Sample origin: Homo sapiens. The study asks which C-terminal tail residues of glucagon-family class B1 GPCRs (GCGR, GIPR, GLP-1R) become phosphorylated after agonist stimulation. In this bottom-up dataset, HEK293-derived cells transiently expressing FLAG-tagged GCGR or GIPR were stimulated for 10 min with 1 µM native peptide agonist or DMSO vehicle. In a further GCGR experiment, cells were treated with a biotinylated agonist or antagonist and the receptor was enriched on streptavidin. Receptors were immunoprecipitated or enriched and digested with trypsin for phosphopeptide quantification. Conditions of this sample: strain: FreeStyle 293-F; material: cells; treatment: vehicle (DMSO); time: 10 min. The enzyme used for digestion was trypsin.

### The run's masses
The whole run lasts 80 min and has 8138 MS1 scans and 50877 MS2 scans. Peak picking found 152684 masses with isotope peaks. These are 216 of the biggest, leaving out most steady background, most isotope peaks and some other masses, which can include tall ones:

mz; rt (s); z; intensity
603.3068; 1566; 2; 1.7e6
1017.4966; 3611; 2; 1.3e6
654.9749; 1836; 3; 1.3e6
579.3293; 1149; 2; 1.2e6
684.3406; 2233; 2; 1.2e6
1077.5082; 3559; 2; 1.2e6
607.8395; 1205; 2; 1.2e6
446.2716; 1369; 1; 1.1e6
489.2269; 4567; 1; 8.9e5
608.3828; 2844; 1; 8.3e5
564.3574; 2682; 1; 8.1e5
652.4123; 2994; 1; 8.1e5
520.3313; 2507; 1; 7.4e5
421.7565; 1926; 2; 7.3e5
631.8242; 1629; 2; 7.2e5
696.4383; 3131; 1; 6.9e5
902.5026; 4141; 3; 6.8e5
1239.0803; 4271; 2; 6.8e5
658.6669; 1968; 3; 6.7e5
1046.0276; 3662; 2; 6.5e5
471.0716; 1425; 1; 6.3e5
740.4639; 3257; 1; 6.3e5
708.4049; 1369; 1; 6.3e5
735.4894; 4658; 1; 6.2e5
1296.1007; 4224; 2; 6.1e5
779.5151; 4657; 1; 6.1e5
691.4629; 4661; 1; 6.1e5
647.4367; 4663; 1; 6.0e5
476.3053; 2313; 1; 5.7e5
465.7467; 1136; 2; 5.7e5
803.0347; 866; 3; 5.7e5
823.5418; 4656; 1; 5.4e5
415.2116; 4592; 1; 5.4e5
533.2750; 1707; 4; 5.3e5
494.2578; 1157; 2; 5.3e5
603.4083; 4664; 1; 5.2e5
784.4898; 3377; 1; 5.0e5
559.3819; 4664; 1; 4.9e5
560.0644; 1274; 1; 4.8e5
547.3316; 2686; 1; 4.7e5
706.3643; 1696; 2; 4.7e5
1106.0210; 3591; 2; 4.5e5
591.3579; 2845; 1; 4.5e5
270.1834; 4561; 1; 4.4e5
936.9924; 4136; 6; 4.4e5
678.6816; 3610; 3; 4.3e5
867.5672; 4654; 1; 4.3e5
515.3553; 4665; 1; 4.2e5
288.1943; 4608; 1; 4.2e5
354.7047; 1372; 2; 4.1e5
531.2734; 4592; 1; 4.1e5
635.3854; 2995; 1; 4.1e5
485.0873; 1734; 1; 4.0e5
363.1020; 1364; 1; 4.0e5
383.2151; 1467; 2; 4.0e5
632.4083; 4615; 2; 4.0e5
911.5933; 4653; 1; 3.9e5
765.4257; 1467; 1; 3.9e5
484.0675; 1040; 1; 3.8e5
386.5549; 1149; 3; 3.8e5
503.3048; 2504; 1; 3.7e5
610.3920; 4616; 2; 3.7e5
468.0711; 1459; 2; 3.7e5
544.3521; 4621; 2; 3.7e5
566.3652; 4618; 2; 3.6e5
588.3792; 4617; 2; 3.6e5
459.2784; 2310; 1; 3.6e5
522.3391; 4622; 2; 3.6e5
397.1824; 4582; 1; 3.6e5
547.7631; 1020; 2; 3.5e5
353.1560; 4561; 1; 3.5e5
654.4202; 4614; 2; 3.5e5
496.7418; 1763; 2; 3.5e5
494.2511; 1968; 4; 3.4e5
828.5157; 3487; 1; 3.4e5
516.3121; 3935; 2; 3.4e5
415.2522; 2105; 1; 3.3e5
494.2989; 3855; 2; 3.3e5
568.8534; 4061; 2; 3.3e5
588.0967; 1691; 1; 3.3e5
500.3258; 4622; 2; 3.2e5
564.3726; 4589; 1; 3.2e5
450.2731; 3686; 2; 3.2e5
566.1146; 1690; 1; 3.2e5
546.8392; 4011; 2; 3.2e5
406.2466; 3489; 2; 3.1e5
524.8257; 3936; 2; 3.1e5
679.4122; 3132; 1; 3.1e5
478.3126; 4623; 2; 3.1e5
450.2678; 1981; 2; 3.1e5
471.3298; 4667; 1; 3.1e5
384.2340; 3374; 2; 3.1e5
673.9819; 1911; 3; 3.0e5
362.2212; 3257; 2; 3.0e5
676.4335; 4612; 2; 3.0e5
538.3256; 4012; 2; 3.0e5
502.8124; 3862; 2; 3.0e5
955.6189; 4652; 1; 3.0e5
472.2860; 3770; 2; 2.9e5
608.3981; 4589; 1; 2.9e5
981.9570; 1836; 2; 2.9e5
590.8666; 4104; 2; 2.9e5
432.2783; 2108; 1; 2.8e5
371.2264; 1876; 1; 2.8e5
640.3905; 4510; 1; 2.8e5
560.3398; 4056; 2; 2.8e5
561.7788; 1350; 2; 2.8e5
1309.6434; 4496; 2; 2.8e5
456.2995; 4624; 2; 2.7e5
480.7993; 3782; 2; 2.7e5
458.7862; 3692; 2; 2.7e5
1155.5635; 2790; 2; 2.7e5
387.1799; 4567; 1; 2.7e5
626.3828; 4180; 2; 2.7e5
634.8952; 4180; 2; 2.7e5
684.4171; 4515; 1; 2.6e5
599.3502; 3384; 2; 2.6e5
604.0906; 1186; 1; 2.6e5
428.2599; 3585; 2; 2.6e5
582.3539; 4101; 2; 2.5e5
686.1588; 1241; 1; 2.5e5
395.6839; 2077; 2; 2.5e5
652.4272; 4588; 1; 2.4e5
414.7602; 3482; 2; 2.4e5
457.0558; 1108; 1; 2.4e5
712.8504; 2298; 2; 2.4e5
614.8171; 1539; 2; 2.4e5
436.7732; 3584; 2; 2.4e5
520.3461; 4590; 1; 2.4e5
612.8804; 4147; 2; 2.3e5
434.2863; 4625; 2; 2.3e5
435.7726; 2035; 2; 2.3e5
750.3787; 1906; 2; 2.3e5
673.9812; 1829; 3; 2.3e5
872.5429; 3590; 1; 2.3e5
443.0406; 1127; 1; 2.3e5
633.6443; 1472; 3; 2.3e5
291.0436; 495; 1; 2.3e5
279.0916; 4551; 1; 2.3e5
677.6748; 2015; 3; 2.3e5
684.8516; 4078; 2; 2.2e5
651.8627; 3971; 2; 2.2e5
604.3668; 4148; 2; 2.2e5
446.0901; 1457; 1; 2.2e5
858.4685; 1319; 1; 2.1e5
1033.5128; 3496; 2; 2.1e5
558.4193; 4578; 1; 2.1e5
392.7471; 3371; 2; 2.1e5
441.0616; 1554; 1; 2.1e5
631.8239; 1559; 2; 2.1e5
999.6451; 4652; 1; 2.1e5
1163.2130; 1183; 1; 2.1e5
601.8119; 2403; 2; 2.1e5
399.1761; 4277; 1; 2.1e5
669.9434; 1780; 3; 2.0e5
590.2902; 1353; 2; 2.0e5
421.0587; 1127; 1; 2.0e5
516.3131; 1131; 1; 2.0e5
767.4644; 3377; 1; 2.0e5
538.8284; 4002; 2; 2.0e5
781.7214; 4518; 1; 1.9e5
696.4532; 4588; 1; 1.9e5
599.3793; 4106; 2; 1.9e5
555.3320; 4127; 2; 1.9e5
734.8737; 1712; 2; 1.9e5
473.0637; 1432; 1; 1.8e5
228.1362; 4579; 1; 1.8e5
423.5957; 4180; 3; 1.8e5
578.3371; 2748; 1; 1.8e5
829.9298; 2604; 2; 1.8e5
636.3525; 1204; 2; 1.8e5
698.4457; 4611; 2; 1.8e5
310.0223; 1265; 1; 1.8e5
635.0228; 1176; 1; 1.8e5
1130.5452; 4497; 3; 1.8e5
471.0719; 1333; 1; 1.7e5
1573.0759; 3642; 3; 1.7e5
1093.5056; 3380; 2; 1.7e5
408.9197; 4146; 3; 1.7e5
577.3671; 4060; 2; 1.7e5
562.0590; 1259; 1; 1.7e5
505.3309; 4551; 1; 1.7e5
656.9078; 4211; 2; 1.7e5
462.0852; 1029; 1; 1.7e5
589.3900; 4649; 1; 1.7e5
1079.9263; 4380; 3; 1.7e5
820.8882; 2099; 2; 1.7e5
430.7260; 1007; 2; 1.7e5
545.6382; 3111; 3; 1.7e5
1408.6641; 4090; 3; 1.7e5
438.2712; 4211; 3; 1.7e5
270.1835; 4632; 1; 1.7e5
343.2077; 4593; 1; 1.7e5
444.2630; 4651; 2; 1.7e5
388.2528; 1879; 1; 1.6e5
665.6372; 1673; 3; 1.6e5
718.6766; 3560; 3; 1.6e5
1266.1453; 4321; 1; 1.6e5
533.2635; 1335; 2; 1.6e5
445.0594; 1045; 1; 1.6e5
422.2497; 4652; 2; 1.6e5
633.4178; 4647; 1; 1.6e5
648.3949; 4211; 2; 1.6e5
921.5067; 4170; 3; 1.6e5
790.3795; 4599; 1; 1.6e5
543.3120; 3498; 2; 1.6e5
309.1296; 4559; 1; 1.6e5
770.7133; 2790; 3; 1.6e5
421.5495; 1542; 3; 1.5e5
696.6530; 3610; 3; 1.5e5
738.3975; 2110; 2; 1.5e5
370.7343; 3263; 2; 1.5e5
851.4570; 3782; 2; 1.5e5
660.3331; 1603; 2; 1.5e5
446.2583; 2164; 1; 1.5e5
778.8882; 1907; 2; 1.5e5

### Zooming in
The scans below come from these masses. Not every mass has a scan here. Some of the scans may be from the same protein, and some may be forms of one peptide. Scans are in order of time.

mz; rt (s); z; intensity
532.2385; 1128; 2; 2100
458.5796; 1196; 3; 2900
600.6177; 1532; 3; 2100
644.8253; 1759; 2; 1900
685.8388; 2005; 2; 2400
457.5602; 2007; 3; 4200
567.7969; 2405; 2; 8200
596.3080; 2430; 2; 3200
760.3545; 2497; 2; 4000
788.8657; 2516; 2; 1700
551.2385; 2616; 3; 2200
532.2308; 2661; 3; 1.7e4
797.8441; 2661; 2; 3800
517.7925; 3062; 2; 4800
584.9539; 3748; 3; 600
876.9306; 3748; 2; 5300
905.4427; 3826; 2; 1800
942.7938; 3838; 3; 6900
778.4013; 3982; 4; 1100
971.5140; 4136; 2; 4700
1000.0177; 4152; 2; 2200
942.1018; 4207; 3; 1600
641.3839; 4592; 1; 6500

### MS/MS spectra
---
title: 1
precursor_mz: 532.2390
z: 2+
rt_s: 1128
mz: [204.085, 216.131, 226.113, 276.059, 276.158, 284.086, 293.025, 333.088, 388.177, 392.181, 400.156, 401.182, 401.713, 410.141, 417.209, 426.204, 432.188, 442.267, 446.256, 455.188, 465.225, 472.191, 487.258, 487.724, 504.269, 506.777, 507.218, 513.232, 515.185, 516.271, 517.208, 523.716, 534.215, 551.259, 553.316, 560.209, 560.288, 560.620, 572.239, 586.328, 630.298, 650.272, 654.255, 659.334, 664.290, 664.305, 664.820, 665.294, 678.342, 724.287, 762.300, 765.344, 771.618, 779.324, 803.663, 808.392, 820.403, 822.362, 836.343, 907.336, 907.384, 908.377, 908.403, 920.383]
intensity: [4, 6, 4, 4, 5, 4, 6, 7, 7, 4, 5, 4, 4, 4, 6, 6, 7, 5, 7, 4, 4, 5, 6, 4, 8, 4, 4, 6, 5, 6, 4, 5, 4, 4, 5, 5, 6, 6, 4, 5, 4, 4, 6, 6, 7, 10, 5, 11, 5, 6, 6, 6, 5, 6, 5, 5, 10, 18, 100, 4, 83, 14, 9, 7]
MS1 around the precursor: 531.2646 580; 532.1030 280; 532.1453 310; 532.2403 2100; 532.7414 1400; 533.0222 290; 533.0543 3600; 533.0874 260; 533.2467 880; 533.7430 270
Labelled peaks: none made
Interpretation: none found

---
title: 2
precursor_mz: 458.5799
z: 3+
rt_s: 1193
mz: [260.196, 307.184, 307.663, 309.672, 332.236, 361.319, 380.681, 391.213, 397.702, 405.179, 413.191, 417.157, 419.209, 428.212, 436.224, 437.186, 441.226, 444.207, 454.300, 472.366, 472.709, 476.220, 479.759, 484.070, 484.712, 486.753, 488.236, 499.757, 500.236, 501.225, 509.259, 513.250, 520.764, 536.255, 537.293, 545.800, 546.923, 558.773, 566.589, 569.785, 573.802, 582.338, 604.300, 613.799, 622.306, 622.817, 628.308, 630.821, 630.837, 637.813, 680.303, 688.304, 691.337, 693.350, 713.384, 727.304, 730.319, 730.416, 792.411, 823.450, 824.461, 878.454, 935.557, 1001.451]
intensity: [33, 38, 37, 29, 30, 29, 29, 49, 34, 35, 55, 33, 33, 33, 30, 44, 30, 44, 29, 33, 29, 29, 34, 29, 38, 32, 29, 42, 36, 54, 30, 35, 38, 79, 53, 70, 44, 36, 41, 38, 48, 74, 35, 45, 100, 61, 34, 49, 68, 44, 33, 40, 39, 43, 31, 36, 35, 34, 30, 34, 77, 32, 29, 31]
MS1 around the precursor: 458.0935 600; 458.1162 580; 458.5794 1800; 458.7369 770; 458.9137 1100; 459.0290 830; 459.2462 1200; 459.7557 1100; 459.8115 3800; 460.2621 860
Labelled peaks: 260.196 = y2, 582.338 = y5, 824.461 = y7, 573.802 = y10++, 630.821 = y11++, 792.411 = b7, 622.306 = y11-NH3++, 513.250 = b9-H2O++
Interpretation: LNGHQLENHALK
Certainty: 0.90

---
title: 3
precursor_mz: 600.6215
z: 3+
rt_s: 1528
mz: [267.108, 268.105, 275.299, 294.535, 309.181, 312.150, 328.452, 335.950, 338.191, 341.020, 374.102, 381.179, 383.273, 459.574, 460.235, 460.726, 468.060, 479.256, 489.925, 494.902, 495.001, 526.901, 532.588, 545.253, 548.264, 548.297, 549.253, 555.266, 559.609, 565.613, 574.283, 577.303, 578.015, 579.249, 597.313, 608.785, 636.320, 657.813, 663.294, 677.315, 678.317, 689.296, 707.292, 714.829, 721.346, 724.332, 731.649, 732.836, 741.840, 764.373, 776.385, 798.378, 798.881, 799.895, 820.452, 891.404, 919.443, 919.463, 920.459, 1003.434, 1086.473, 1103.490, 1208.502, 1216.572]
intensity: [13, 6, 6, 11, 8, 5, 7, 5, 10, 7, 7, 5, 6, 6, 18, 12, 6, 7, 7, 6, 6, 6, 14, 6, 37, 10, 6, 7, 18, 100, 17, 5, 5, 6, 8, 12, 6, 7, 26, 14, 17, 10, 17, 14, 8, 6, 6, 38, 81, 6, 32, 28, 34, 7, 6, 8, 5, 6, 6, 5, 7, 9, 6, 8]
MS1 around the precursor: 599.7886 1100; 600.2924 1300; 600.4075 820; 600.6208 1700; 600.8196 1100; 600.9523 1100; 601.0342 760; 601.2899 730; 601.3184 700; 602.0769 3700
Labelled peaks: 548.264 = y5, 663.294 = y6, 776.385 = y7, 891.404 = y8, 1208.502 = y10, 479.256 = b4, 677.315 = b11++, 1003.434 = y9-NH3
Interpretation: VIEHIM[Carbamidomethyl]EDLDTNADK
Certainty: 0.45
Next best: VIEHIME[Carbamidomethyl]DLDTNADK (0.25); anything else (0.30)
Same sequence; the site is what is uncertain.

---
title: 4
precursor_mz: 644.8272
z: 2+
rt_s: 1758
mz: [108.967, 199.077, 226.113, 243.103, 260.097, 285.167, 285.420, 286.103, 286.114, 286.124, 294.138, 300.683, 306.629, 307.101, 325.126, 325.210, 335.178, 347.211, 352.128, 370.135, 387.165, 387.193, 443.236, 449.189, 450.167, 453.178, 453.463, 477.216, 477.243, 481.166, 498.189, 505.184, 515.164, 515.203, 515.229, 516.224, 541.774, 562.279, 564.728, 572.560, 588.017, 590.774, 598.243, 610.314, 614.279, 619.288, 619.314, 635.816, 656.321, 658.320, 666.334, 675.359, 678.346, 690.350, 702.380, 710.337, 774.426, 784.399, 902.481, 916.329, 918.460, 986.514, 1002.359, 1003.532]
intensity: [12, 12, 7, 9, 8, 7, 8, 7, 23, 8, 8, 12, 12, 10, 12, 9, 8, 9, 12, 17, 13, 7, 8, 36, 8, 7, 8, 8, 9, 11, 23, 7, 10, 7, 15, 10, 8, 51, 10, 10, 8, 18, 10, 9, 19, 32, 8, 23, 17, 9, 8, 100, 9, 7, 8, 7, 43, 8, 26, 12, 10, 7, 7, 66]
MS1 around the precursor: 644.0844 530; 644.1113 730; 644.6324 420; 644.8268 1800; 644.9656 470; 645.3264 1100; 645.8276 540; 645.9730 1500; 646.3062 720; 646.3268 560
Labelled peaks: 449.189 = y3, 562.279 = y4, 675.359 = y5, 774.426 = y6, 902.481 = y7, 1003.532 = y8, 286.114 = b2, 387.165 = b3, 515.229 = b4, 614.279 = b5, 443.236 = y7-NH3++, 986.514 = y8-NH3, 370.135 = b3-NH3, 498.189 = b4-NH3, 710.337 = b6-NH3, 635.816 = precursor-H2O++
Interpretation: [Carbamidomethyl]-NNTQVLINC[Carbamidomethyl]R
Certainty: 0.75
Next best: anything else (0.25)

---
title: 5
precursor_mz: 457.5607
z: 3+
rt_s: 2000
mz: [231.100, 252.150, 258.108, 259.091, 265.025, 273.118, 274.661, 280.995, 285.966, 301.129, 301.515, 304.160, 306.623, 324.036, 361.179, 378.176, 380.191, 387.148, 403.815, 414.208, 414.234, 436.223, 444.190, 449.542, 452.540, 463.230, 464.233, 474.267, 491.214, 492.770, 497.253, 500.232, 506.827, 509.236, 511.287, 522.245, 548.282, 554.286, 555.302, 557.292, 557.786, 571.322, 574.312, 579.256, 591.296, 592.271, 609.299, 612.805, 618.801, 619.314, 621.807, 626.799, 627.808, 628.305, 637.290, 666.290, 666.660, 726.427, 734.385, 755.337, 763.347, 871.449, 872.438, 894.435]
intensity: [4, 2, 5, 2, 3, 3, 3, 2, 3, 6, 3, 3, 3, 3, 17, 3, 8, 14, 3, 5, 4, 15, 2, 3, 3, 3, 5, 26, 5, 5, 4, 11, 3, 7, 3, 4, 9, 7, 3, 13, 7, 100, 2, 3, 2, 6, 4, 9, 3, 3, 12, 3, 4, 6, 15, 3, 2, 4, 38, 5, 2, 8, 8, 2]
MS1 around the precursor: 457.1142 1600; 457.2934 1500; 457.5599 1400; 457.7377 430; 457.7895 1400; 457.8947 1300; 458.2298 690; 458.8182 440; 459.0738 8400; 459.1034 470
Labelled peaks: 304.160 = y2, 361.179 = y3, 474.267 = y4, 571.322 = y5, 734.385 = y6, 871.449 = y7, 436.223 = y7++, 492.770 = y8++, 557.292 = y9++, 621.807 = y10++, 258.108 = b2, 387.148 = b3, 500.232 = b4, 637.290 = b5, 554.286 = y5-NH3, 548.282 = y9-H2O++, 612.805 = y10-H2O++, 609.299 = a5, 259.091 = internal EE, 301.129 = internal HY, 380.191 = internal ELH, 509.236 = internal EELH
Interpretation: [Carbamidomethyl]-AEELHYPLGER
Certainty: 0.90

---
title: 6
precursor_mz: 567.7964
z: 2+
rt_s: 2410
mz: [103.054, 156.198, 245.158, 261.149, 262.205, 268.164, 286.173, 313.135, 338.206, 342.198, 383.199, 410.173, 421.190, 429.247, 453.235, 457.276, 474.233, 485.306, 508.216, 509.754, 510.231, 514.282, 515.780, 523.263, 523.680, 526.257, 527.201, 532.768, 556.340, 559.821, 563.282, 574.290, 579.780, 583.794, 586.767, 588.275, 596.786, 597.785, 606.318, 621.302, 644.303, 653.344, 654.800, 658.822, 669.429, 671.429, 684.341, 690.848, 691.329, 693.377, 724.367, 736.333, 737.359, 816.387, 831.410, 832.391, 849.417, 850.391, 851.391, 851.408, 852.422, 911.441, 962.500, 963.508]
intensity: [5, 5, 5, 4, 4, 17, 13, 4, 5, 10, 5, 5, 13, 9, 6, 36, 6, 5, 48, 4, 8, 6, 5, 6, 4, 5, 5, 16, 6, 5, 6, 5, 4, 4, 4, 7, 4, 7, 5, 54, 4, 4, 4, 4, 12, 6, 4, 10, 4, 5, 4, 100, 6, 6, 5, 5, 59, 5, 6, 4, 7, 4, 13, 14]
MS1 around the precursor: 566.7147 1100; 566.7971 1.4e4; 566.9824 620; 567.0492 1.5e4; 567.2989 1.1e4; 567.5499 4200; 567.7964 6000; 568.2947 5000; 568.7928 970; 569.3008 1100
Labelled peaks: 421.190 = y3, 508.216 = y4, 621.302 = y5, 736.333 = y6, 849.417 = y7, 962.500 = y8, 286.173 = b3, 514.282 = b5, 831.410 = y7-H2O, 832.391 = y7-NH3, 523.263 = y9-H2O++, 268.164 = b3-H2O, 963.508 = y8 isotope
Interpretation: ATILDLSC[Carbamidomethyl]NK
Certainty: 0.99

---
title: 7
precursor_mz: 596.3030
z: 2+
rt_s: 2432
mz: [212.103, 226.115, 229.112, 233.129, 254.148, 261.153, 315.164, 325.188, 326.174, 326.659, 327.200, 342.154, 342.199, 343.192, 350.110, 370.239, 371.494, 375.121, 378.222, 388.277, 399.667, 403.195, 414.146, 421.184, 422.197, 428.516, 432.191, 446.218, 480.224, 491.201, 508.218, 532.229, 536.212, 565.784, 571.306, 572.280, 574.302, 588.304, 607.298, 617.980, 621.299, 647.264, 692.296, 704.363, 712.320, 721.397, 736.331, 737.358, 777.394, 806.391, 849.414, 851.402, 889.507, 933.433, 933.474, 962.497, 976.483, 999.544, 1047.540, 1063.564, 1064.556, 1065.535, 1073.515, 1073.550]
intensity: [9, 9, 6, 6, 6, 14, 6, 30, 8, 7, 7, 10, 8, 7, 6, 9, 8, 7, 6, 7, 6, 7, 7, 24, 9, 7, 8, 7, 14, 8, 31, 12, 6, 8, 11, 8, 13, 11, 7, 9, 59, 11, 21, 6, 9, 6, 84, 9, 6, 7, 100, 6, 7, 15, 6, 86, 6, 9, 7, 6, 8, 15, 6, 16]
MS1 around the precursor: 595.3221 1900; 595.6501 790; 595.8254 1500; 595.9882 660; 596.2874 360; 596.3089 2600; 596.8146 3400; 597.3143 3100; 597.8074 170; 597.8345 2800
Relative to scan 6, the neutral mass is about 57.01 Da heavier. The peaks in common include that scan's y3, y4, y5, y6, y7 and y8. Moved by the same mass: that scan's b3 to 343.192, b5 to 571.306.
Labelled peaks: 261.153 = y2, 421.184 = y3, 508.218 = y4, 621.299 = y5, 736.331 = y6, 849.414 = y7, 962.497 = y8, 343.192 = b3, 571.306 = b5, 212.103 = b2-H2O, 325.188 = b3-H2O, 342.199 = internal ILD
Interpretation: [Carbamidomethyl]-ATILDLSC[Carbamidomethyl]NK
Certainty: 0.70
Next best: anything else (0.30)

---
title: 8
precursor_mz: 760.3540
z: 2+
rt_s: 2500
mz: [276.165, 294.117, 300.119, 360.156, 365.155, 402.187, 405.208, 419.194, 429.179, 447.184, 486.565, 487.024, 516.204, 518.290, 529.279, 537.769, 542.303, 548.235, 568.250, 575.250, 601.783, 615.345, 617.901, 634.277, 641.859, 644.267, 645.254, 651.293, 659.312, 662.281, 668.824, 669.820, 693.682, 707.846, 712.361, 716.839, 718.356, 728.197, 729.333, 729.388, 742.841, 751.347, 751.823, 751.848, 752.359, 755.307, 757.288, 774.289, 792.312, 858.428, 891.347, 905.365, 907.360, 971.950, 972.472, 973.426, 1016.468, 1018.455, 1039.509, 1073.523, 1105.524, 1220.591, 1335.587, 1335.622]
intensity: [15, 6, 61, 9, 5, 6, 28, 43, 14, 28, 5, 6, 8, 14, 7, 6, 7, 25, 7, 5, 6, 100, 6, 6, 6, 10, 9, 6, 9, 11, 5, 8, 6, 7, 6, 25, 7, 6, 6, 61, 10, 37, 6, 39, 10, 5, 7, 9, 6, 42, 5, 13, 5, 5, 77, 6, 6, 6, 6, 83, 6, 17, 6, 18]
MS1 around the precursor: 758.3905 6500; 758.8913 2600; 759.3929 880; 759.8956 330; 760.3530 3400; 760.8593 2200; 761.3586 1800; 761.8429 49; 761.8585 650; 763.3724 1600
Labelled peaks: 276.165 = y2, 405.208 = y3, 518.290 = y4, 615.345 = y5, 729.388 = y6, 858.428 = y7, 972.472 = y8, 1073.523 = y9, 1220.591 = y10, 1335.622 = y11, 716.839 = y12++, 300.119 = b3, 447.184 = b4, 548.235 = b5, 662.281 = b6, 905.365 = b8, 712.361 = y6-NH3, 659.312 = y11-H2O++, 429.179 = b4-H2O, 644.267 = b6-H2O, 645.254 = b6-NH3, 774.289 = b7-NH3, 419.194 = a4, 751.347 = precursor-H2O++, 751.848 = precursor-NH3++, 360.156 = internal PDF
Interpretation: SPDFTNENPLETR
Certainty: 0.99

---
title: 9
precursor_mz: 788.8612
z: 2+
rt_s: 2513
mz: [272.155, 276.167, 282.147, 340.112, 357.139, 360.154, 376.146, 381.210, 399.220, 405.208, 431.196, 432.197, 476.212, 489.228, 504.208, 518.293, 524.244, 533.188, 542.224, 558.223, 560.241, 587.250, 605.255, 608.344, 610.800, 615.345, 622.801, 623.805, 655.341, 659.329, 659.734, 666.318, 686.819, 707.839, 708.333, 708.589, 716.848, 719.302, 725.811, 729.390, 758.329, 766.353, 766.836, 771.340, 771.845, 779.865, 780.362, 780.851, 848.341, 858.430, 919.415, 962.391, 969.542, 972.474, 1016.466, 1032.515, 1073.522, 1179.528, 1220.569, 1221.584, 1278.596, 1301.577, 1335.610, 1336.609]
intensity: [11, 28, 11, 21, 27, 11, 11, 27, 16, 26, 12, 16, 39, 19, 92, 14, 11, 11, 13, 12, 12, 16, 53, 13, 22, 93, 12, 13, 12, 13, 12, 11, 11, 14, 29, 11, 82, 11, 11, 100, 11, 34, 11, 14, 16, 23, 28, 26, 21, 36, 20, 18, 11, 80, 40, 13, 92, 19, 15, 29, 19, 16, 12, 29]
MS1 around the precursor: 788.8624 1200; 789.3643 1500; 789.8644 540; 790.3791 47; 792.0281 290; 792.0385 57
Compared with scan 8, the neutral mass is about 57.01 Da heavier. The peaks in common include scan 8's y3, y4, y5, y6, y7, y8, y9 and y11. Moved by the same mass: that scan's b3 to 357.139, b4 to 504.208, b5 to 605.255, b6 to 719.302, b8 to 962.391.
Labelled peaks: 276.167 = y2, 405.208 = y3, 518.293 = y4, 615.345 = y5, 729.390 = y6, 858.430 = y7, 972.474 = y8, 1073.522 = y9, 610.800 = y10++, 1335.610 = y11, 357.139 = b3, 504.208 = b4, 605.255 = b5, 719.302 = b6, 848.341 = b7, 962.391 = b8, 1301.577 = b11, 707.839 = y12-H2O++, 708.333 = y12-NH3++, 587.250 = b5-H2O, 476.212 = a4, 779.865 = precursor-H2O++, 780.362 = precursor-NH3++, 360.154 = internal PDF
Interpretation: [Carbamidomethyl]-SPDFTNENPLETR
Certainty: 0.75
Next best: anything else (0.25)

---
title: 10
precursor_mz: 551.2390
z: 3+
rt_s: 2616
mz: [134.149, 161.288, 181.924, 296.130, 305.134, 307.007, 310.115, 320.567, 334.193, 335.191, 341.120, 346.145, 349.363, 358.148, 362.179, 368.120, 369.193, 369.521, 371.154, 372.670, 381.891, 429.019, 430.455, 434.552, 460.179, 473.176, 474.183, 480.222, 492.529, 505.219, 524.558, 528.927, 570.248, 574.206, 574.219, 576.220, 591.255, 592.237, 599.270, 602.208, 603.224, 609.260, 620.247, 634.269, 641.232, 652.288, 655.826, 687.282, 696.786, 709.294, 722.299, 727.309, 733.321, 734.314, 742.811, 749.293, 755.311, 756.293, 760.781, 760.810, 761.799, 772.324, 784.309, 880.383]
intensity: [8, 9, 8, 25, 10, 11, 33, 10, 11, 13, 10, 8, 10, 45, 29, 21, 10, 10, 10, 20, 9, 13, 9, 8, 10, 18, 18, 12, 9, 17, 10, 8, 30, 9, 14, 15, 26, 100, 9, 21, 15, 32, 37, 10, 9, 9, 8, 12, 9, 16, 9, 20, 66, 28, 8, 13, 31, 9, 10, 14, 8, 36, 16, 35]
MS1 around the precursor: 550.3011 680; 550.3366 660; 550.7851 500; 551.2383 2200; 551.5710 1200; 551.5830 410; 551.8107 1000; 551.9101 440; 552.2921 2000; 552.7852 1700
Labelled peaks: 570.248 = y4, 733.321 = y5, 880.383 = y6, 609.260 = b5, 305.134 = b5++, 772.324 = b6, 760.810 = b11++, 696.786 = y10-H2O++, 362.179 = b3-NH3, 591.255 = b5-H2O, 592.237 = b5-NH3, 296.130 = b5-H2O++, 687.282 = b10-H2O++, 310.115 = internal H[Carbamidomethyl]D, 358.148 = internal YH[Carbamidomethyl], 368.120 = internal HDD, 473.176 = internal YH[Carbamidomethyl]D, 505.219 = internal FYH[Carbamidomethyl], 620.247 = internal FYH[Carbamidomethyl]D
Interpretation: QLHDDYFYH[Carbamidomethyl]DEL
Certainty: 0.25
Next best: QLHDDYFYHDE[Carbamidomethyl]L (0.10); QLHDDYFYHD[Carbamidomethyl]EL (0.05); anything else (0.60)
Same sequence; the site is what is uncertain.

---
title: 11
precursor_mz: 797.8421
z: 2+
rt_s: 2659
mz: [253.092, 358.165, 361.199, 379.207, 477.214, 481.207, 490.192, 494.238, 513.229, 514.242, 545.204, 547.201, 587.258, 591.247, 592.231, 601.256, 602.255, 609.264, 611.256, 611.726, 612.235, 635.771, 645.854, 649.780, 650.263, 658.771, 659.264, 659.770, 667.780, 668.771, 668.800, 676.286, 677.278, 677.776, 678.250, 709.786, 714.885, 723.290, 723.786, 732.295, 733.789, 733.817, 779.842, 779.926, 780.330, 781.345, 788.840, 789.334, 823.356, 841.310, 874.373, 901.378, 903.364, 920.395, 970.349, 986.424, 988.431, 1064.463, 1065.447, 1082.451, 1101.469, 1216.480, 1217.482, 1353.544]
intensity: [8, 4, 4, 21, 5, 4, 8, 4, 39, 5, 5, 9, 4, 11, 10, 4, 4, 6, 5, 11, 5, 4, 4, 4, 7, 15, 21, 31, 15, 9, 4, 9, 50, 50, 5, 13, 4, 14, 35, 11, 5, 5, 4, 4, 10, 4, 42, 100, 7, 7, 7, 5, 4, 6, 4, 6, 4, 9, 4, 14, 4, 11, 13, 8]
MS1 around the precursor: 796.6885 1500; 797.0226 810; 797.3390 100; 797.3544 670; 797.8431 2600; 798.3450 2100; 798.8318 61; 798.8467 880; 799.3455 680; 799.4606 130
Labelled peaks: 513.229 = y4, 676.286 = y5, 823.356 = y6, 986.424 = y7, 1101.469 = y8, 1216.480 = y9, 1353.544 = y10, 677.278 = y10++, 733.817 = y11++, 379.207 = b3, 494.238 = b4, 609.264 = b5, 1082.451 = b8, 667.780 = b10++, 732.295 = b11++, 358.165 = y3-H2O, 361.199 = b3-H2O, 477.214 = b4-NH3, 591.247 = b5-H2O, 592.231 = b5-NH3, 901.378 = b7-H2O, 1064.463 = b8-H2O, 1065.447 = b8-NH3, 601.256 = b9-H2O++, 658.771 = b10-H2O++, 659.264 = b10-NH3++, 723.290 = b11-H2O++, 723.786 = b11-NH3++, 788.840 = precursor-H2O++, 789.334 = precursor-NH3++, 253.092 = internal HD, 481.207 = internal LHDD, 659.770 = b10-NH3++ isotope, 677.776 = y10++ isotope, 1217.482 = y9 isotope
Interpretation: QLHDDYFYHDEL
Certainty: 0.99

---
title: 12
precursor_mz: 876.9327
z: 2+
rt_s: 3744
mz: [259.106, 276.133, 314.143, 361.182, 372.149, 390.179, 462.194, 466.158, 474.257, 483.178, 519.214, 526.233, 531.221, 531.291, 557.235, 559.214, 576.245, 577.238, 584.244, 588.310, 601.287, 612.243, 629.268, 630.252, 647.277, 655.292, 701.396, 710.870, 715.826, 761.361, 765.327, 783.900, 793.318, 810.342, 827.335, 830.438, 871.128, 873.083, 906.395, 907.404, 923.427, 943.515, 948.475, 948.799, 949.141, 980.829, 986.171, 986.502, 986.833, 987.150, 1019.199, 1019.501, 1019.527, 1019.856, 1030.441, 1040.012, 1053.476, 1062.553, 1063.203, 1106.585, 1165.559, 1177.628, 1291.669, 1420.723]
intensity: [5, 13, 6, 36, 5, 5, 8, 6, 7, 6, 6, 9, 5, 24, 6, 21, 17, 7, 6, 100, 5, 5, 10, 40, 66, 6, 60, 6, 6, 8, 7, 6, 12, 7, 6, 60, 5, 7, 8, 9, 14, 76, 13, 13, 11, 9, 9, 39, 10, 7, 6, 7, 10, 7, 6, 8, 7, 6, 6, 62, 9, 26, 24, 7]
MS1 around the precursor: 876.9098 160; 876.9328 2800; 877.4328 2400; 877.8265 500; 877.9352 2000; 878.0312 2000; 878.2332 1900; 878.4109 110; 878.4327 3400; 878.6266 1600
Labelled peaks: 361.182 = y3, 531.291 = y5, 588.310 = y6, 701.396 = y7, 830.438 = y8, 943.515 = y9, 1106.585 = y10, 1177.628 = y11, 1291.669 = y12, 783.900 = y14++, 462.194 = b4, 576.245 = b5, 647.277 = b6, 810.342 = b7, 923.427 = b8, 1165.559 = b10, 559.214 = b5-NH3, 629.268 = b6-H2O, 630.252 = b6-NH3, 793.318 = b7-NH3, 906.395 = b8-NH3, 276.133 = internal FQ, 390.179 = internal FQN, 907.404 = b8-NH3 isotope
Interpretation: DAFQNAYLELGGLGER
Certainty: 0.99

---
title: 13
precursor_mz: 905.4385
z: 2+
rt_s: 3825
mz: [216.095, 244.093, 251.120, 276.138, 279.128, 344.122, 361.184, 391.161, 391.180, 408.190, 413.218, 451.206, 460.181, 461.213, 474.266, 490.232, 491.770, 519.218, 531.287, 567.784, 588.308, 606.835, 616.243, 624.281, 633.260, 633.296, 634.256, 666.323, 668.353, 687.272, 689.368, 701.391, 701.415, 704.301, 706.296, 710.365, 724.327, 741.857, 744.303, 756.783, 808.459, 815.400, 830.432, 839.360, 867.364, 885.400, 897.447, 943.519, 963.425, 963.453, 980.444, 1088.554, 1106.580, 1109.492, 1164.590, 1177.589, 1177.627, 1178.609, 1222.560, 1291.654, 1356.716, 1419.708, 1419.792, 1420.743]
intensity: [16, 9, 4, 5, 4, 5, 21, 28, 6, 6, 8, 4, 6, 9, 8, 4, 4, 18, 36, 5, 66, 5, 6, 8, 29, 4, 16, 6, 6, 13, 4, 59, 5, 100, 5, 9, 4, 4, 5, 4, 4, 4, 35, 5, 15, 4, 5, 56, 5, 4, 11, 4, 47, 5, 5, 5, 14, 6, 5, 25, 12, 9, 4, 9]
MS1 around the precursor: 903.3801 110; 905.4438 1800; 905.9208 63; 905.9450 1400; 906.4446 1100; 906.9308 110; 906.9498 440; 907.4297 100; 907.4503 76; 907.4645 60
Relative to scan 12, the neutral mass is about 57.01 Da heavier. Recurring here: scan 12's y5, y6, y7, y8, y9, y10, y11 and y12. Shifted by that mass: scan 12's b4 to 519.218, b5 to 633.260, b6 to 704.301, b7 to 867.364, b8 to 980.444.
Labelled peaks: 361.184 = y3, 474.266 = y4, 531.287 = y5, 588.308 = y6, 701.391 = y7, 830.432 = y8, 943.519 = y9, 1106.580 = y10, 1177.627 = y11, 1291.654 = y12, 1419.708 = y13, 710.365 = y13++, 244.093 = b2, 391.161 = b3, 519.218 = b4, 633.260 = b5, 704.301 = b6, 867.364 = b7, 980.444 = b8, 1109.492 = b9, 1222.560 = b10, 1088.554 = y10-H2O, 616.243 = b5-NH3, 687.272 = b6-NH3, 963.425 = b8-NH3, 216.095 = a2, 839.360 = a7, 461.213 = internal AFQN
Interpretation: [Carbamidomethyl]-DAFQNAYLELGGLGER
Certainty: 0.60
Next best: D[Carbamidomethyl]AFQNAYLELGGLGER (0.05); anything else (0.35)
Same sequence; the site is what is uncertain.

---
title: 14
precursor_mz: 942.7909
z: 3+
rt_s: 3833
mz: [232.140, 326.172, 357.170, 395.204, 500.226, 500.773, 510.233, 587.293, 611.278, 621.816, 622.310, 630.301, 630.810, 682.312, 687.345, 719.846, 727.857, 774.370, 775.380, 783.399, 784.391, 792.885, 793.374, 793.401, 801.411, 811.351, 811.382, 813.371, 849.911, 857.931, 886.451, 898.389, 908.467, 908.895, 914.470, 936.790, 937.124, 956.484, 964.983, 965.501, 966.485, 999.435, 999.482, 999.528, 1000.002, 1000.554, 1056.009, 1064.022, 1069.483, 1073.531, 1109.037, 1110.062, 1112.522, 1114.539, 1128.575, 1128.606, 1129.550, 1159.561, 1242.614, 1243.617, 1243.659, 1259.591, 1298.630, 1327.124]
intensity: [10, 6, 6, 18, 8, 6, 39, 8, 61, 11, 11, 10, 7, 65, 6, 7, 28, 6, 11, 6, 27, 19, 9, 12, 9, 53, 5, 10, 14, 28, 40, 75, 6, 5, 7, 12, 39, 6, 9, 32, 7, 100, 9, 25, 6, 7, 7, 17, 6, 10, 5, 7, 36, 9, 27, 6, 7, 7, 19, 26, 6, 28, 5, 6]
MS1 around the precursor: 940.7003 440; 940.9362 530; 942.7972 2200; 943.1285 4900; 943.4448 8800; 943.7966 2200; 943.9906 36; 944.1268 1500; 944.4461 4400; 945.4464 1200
Labelled peaks: 232.140 = y2, 395.204 = y3, 510.233 = y4, 611.278 = y5, 682.312 = y6, 811.351 = y7, 898.389 = y8, 999.435 = y9, 500.226 = y9++, 1112.522 = y10, 1259.591 = y11, 630.301 = y11++, 792.885 = y14++, 849.911 = y15++, 587.293 = b5, 886.451 = b7, 999.528 = b8, 1128.575 = b9, 1242.614 = b10, 621.816 = b10++, 727.857 = b12++, 784.391 = b13++, 857.931 = b14++, 914.470 = b15++, 964.983 = b16++, 775.380 = b13-H2O++, 956.484 = b16-NH3++, 1000.002 = b17-NH3++, 1064.022 = b18-H2O++, 936.790 = precursor-H2O+++, 937.124 = precursor-NH3+++, 326.172 = internal PDL, 1243.617 = b10 isotope
Interpretation: KLSEEE[Carbamidomethyl]ILENPDLFLTSEATDYGR
Certainty: 0.30
Next best: [Carbamidomethyl]-KLSEEEILENPDLFLTSEATDYGR (0.10); KLSE[Carbamidomethyl]EEILENPDLFLTSEATDYGR (0.10); KLSEE[Carbamidomethyl]EILENPDLFLTSEATDYGR (0.10); anything else (0.40)
Same sequence; the site is what is uncertain.

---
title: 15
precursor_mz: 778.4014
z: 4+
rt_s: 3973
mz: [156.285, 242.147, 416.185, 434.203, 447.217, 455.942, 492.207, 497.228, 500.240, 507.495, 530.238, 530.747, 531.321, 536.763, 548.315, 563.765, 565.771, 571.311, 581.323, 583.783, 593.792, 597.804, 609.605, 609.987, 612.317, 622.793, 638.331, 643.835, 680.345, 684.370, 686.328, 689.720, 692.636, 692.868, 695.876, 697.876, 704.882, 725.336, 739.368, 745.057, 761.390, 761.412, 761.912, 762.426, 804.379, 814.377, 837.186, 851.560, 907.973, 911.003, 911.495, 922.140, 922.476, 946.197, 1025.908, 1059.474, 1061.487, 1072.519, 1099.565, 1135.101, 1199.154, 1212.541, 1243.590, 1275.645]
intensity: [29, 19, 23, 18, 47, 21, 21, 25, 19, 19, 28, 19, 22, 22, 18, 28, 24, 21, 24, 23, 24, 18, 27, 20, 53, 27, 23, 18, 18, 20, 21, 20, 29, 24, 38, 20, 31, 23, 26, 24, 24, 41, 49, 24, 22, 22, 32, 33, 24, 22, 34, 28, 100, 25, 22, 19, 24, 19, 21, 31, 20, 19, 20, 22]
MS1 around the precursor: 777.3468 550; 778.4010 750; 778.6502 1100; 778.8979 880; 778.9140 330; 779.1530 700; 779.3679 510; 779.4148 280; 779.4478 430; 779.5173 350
Labelled peaks: none made
Interpretation: no peptide assigned

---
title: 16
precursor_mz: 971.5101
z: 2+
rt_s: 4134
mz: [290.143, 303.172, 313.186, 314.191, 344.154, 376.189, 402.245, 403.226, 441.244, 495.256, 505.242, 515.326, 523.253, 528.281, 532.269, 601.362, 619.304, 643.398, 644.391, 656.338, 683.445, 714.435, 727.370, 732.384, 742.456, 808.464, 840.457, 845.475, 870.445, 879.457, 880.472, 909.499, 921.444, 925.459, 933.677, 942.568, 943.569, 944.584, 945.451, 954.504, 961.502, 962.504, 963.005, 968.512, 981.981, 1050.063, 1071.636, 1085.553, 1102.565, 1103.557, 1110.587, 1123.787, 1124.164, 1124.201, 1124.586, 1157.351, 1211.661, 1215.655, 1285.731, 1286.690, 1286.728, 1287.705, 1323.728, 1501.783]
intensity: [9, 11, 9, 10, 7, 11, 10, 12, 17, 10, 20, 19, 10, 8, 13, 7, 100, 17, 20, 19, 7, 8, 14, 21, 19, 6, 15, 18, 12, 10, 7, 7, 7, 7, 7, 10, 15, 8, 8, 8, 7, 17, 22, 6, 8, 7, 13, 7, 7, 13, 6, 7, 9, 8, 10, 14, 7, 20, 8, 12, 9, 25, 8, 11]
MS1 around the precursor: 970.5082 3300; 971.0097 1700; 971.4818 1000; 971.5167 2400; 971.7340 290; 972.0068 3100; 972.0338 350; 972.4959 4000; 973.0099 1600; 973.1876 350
Labelled peaks: 290.143 = y2, 403.226 = y3, 532.269 = y4, 619.304 = y5, 732.384 = y6, 845.475 = y7, 1102.565 = y9, 1215.655 = y10, 1286.690 = y11, 1501.783 = y13, 879.457 = y15++, 313.186 = b3, 441.244 = b4, 528.281 = b5, 656.338 = b6, 727.370 = b7, 840.457 = b8, 968.512 = b9, 1323.728 = b12, 1085.553 = y9-NH3, 870.445 = y15-H2O++, 962.504 = precursor-H2O++, 963.005 = precursor-NH3++, 344.154 = internal QQS
Interpretation: LAQQSQALQELISELDR
Certainty: 0.99
Probably mixed in: EVFFMNTQSIVQLVQR, 2+, precursor 970.01. Ions: 376.189 = b3, 402.245 = y3, 515.326 = y4, 523.253 = b4, 742.456 = y6, 942.568 = y8

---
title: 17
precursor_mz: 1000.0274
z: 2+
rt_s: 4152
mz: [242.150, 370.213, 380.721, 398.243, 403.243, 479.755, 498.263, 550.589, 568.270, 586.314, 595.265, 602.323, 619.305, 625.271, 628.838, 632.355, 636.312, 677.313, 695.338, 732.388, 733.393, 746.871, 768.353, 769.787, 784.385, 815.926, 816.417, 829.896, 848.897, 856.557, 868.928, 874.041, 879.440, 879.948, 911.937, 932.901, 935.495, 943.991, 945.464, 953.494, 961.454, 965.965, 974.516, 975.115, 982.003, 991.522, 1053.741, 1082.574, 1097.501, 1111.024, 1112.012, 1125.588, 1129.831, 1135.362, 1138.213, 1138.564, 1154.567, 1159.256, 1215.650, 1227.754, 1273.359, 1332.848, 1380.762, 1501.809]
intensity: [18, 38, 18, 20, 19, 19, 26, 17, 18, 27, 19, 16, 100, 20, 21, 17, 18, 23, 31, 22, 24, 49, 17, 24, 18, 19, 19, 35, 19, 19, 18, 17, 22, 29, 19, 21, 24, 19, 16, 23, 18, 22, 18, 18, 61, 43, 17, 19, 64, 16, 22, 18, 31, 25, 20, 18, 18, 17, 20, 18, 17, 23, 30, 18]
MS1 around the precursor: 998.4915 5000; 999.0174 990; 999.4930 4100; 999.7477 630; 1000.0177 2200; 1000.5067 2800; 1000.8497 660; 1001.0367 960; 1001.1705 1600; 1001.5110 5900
Relative to scan 16, this peptide measures about 57.03 Da heavier. Shared peaks include scan 16's y5, y6, y10, y13 and y15++. Shifted by that mass: scan 16's b3 to 370.213, b12 to 1380.762.
Labelled peaks: 619.305 = y5, 732.388 = y6, 974.516 = y8, 1215.650 = y10, 1501.809 = y13, 879.440 = y15++, 242.150 = b2, 370.213 = b3, 498.263 = b4, 784.385 = b7, 1154.567 = b10, 1380.762 = b12, 568.270 = b5-NH3, 695.338 = b6-H2O, 991.522 = precursor-NH3++, 879.948 = y15++ isotope
Interpretation: [Carbamidomethyl]-LAQQSQALQELISELDR
Certainty: 0.65
Next best: anything else (0.35)

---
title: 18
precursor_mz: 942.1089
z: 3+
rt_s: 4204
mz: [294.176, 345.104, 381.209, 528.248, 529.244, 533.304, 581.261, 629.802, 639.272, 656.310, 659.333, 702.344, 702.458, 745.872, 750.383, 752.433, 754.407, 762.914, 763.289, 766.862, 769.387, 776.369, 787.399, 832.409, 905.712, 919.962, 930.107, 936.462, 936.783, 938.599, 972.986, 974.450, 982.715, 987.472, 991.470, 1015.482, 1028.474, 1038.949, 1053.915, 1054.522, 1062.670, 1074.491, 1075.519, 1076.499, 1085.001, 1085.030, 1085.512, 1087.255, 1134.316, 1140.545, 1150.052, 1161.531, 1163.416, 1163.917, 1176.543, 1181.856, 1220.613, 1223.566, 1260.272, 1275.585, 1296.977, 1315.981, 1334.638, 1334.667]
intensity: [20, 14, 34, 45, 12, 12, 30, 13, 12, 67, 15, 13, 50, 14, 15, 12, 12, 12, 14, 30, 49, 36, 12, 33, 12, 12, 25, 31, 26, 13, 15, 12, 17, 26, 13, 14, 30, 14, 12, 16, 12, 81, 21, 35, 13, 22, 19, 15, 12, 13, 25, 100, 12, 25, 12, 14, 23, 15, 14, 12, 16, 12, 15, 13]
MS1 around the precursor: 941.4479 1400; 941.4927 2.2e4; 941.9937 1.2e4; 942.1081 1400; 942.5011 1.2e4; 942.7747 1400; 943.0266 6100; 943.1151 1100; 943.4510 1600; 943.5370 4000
Labelled peaks: 294.176 = y2, 381.209 = y3, 528.248 = y4, 656.310 = y5, 769.387 = y6, 987.472 = y7, 1074.491 = y8, 1161.531 = y9, 581.261 = y9++, 991.470 = b9, 1334.638 = b12, 832.409 = b15++, 1028.474 = b18++, 1085.001 = b19++, 639.272 = y5-NH3, 529.244 = y8-NH3++, 974.450 = b9-NH3, 702.344 = b13-H2O++, 766.862 = b14-H2O++, 1076.499 = b19-NH3++, 1140.545 = b20-NH3++, 1085.512 = b19++ isotope
Interpretation: KIDLDSDGFLTESELSSW[Dioxidation]IQM[Oxidation]SFK
Certainty: 0.40
Next best: anything else (0.60)

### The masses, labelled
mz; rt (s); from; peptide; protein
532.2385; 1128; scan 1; unknown; -
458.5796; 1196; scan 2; LNGHQLENHALK; IGF2BP1
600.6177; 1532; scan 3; VIEHIM[Carbamidomethyl]EDLDTNADK (only a guess); S100A9, if the peptide is right
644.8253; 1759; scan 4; [Carbamidomethyl]-NNTQVLINC[Carbamidomethyl]R (uncertain); SNRPD2, if the peptide is right
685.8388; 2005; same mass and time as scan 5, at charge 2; [Carbamidomethyl]-AEELHYPLGER; RCN2
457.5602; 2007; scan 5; [Carbamidomethyl]-AEELHYPLGER; RCN2
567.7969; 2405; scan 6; ATILDLSC[Carbamidomethyl]NK; LRRC59
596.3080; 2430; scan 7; [Carbamidomethyl]-ATILDLSC[Carbamidomethyl]NK (uncertain); LRRC59, if the peptide is right
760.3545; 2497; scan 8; SPDFTNENPLETR; ATP1A1
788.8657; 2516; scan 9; [Carbamidomethyl]-SPDFTNENPLETR (uncertain); ATP1A1, if the peptide is right
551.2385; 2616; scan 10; QLHDDYFYH[Carbamidomethyl]DEL (only a guess); RCN2, if the peptide is right
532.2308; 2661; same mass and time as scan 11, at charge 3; QLHDDYFYHDEL; RCN2
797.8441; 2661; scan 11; QLHDDYFYHDEL; RCN2
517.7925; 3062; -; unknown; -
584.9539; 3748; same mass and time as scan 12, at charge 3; DAFQNAYLELGGLGER; ATP1A1
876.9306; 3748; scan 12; DAFQNAYLELGGLGER; ATP1A1
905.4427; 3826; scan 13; [Carbamidomethyl]-DAFQNAYLELGGLGER (uncertain); ATP1A1, if the peptide is right
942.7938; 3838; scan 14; KLSEEE[Carbamidomethyl]ILENPDLFLTSEATDYGR (only a guess); RCN2, if the peptide is right
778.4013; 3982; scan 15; unknown; -
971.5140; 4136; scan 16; LAQQSQALQELISELDR; TRIM21
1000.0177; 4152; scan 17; [Carbamidomethyl]-LAQQSQALQELISELDR (uncertain); TRIM21, if the peptide is right
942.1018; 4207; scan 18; KIDLDSDGFLTESELSSW[Dioxidation]IQM[Oxidation]SFK (only a guess); RCN2, if the peptide is right
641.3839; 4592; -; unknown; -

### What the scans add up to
- Scans 5 and 11: 2 peptides of Reticulocalbin-2 (RCN2, Q14257). These scans cover residues 25-35 and 306-317 of its 317 residues. Scans 10, 14 and 18 may belong here too.
- Scans 8 and 12: 2 peptides of Sodium/potassium-transporting ATPase subunit alpha-1 (ATP1A1, P05023). These scans cover residues 228-240 and 536-551 of its 1023 residues. Scans 9 and 13 may belong here too.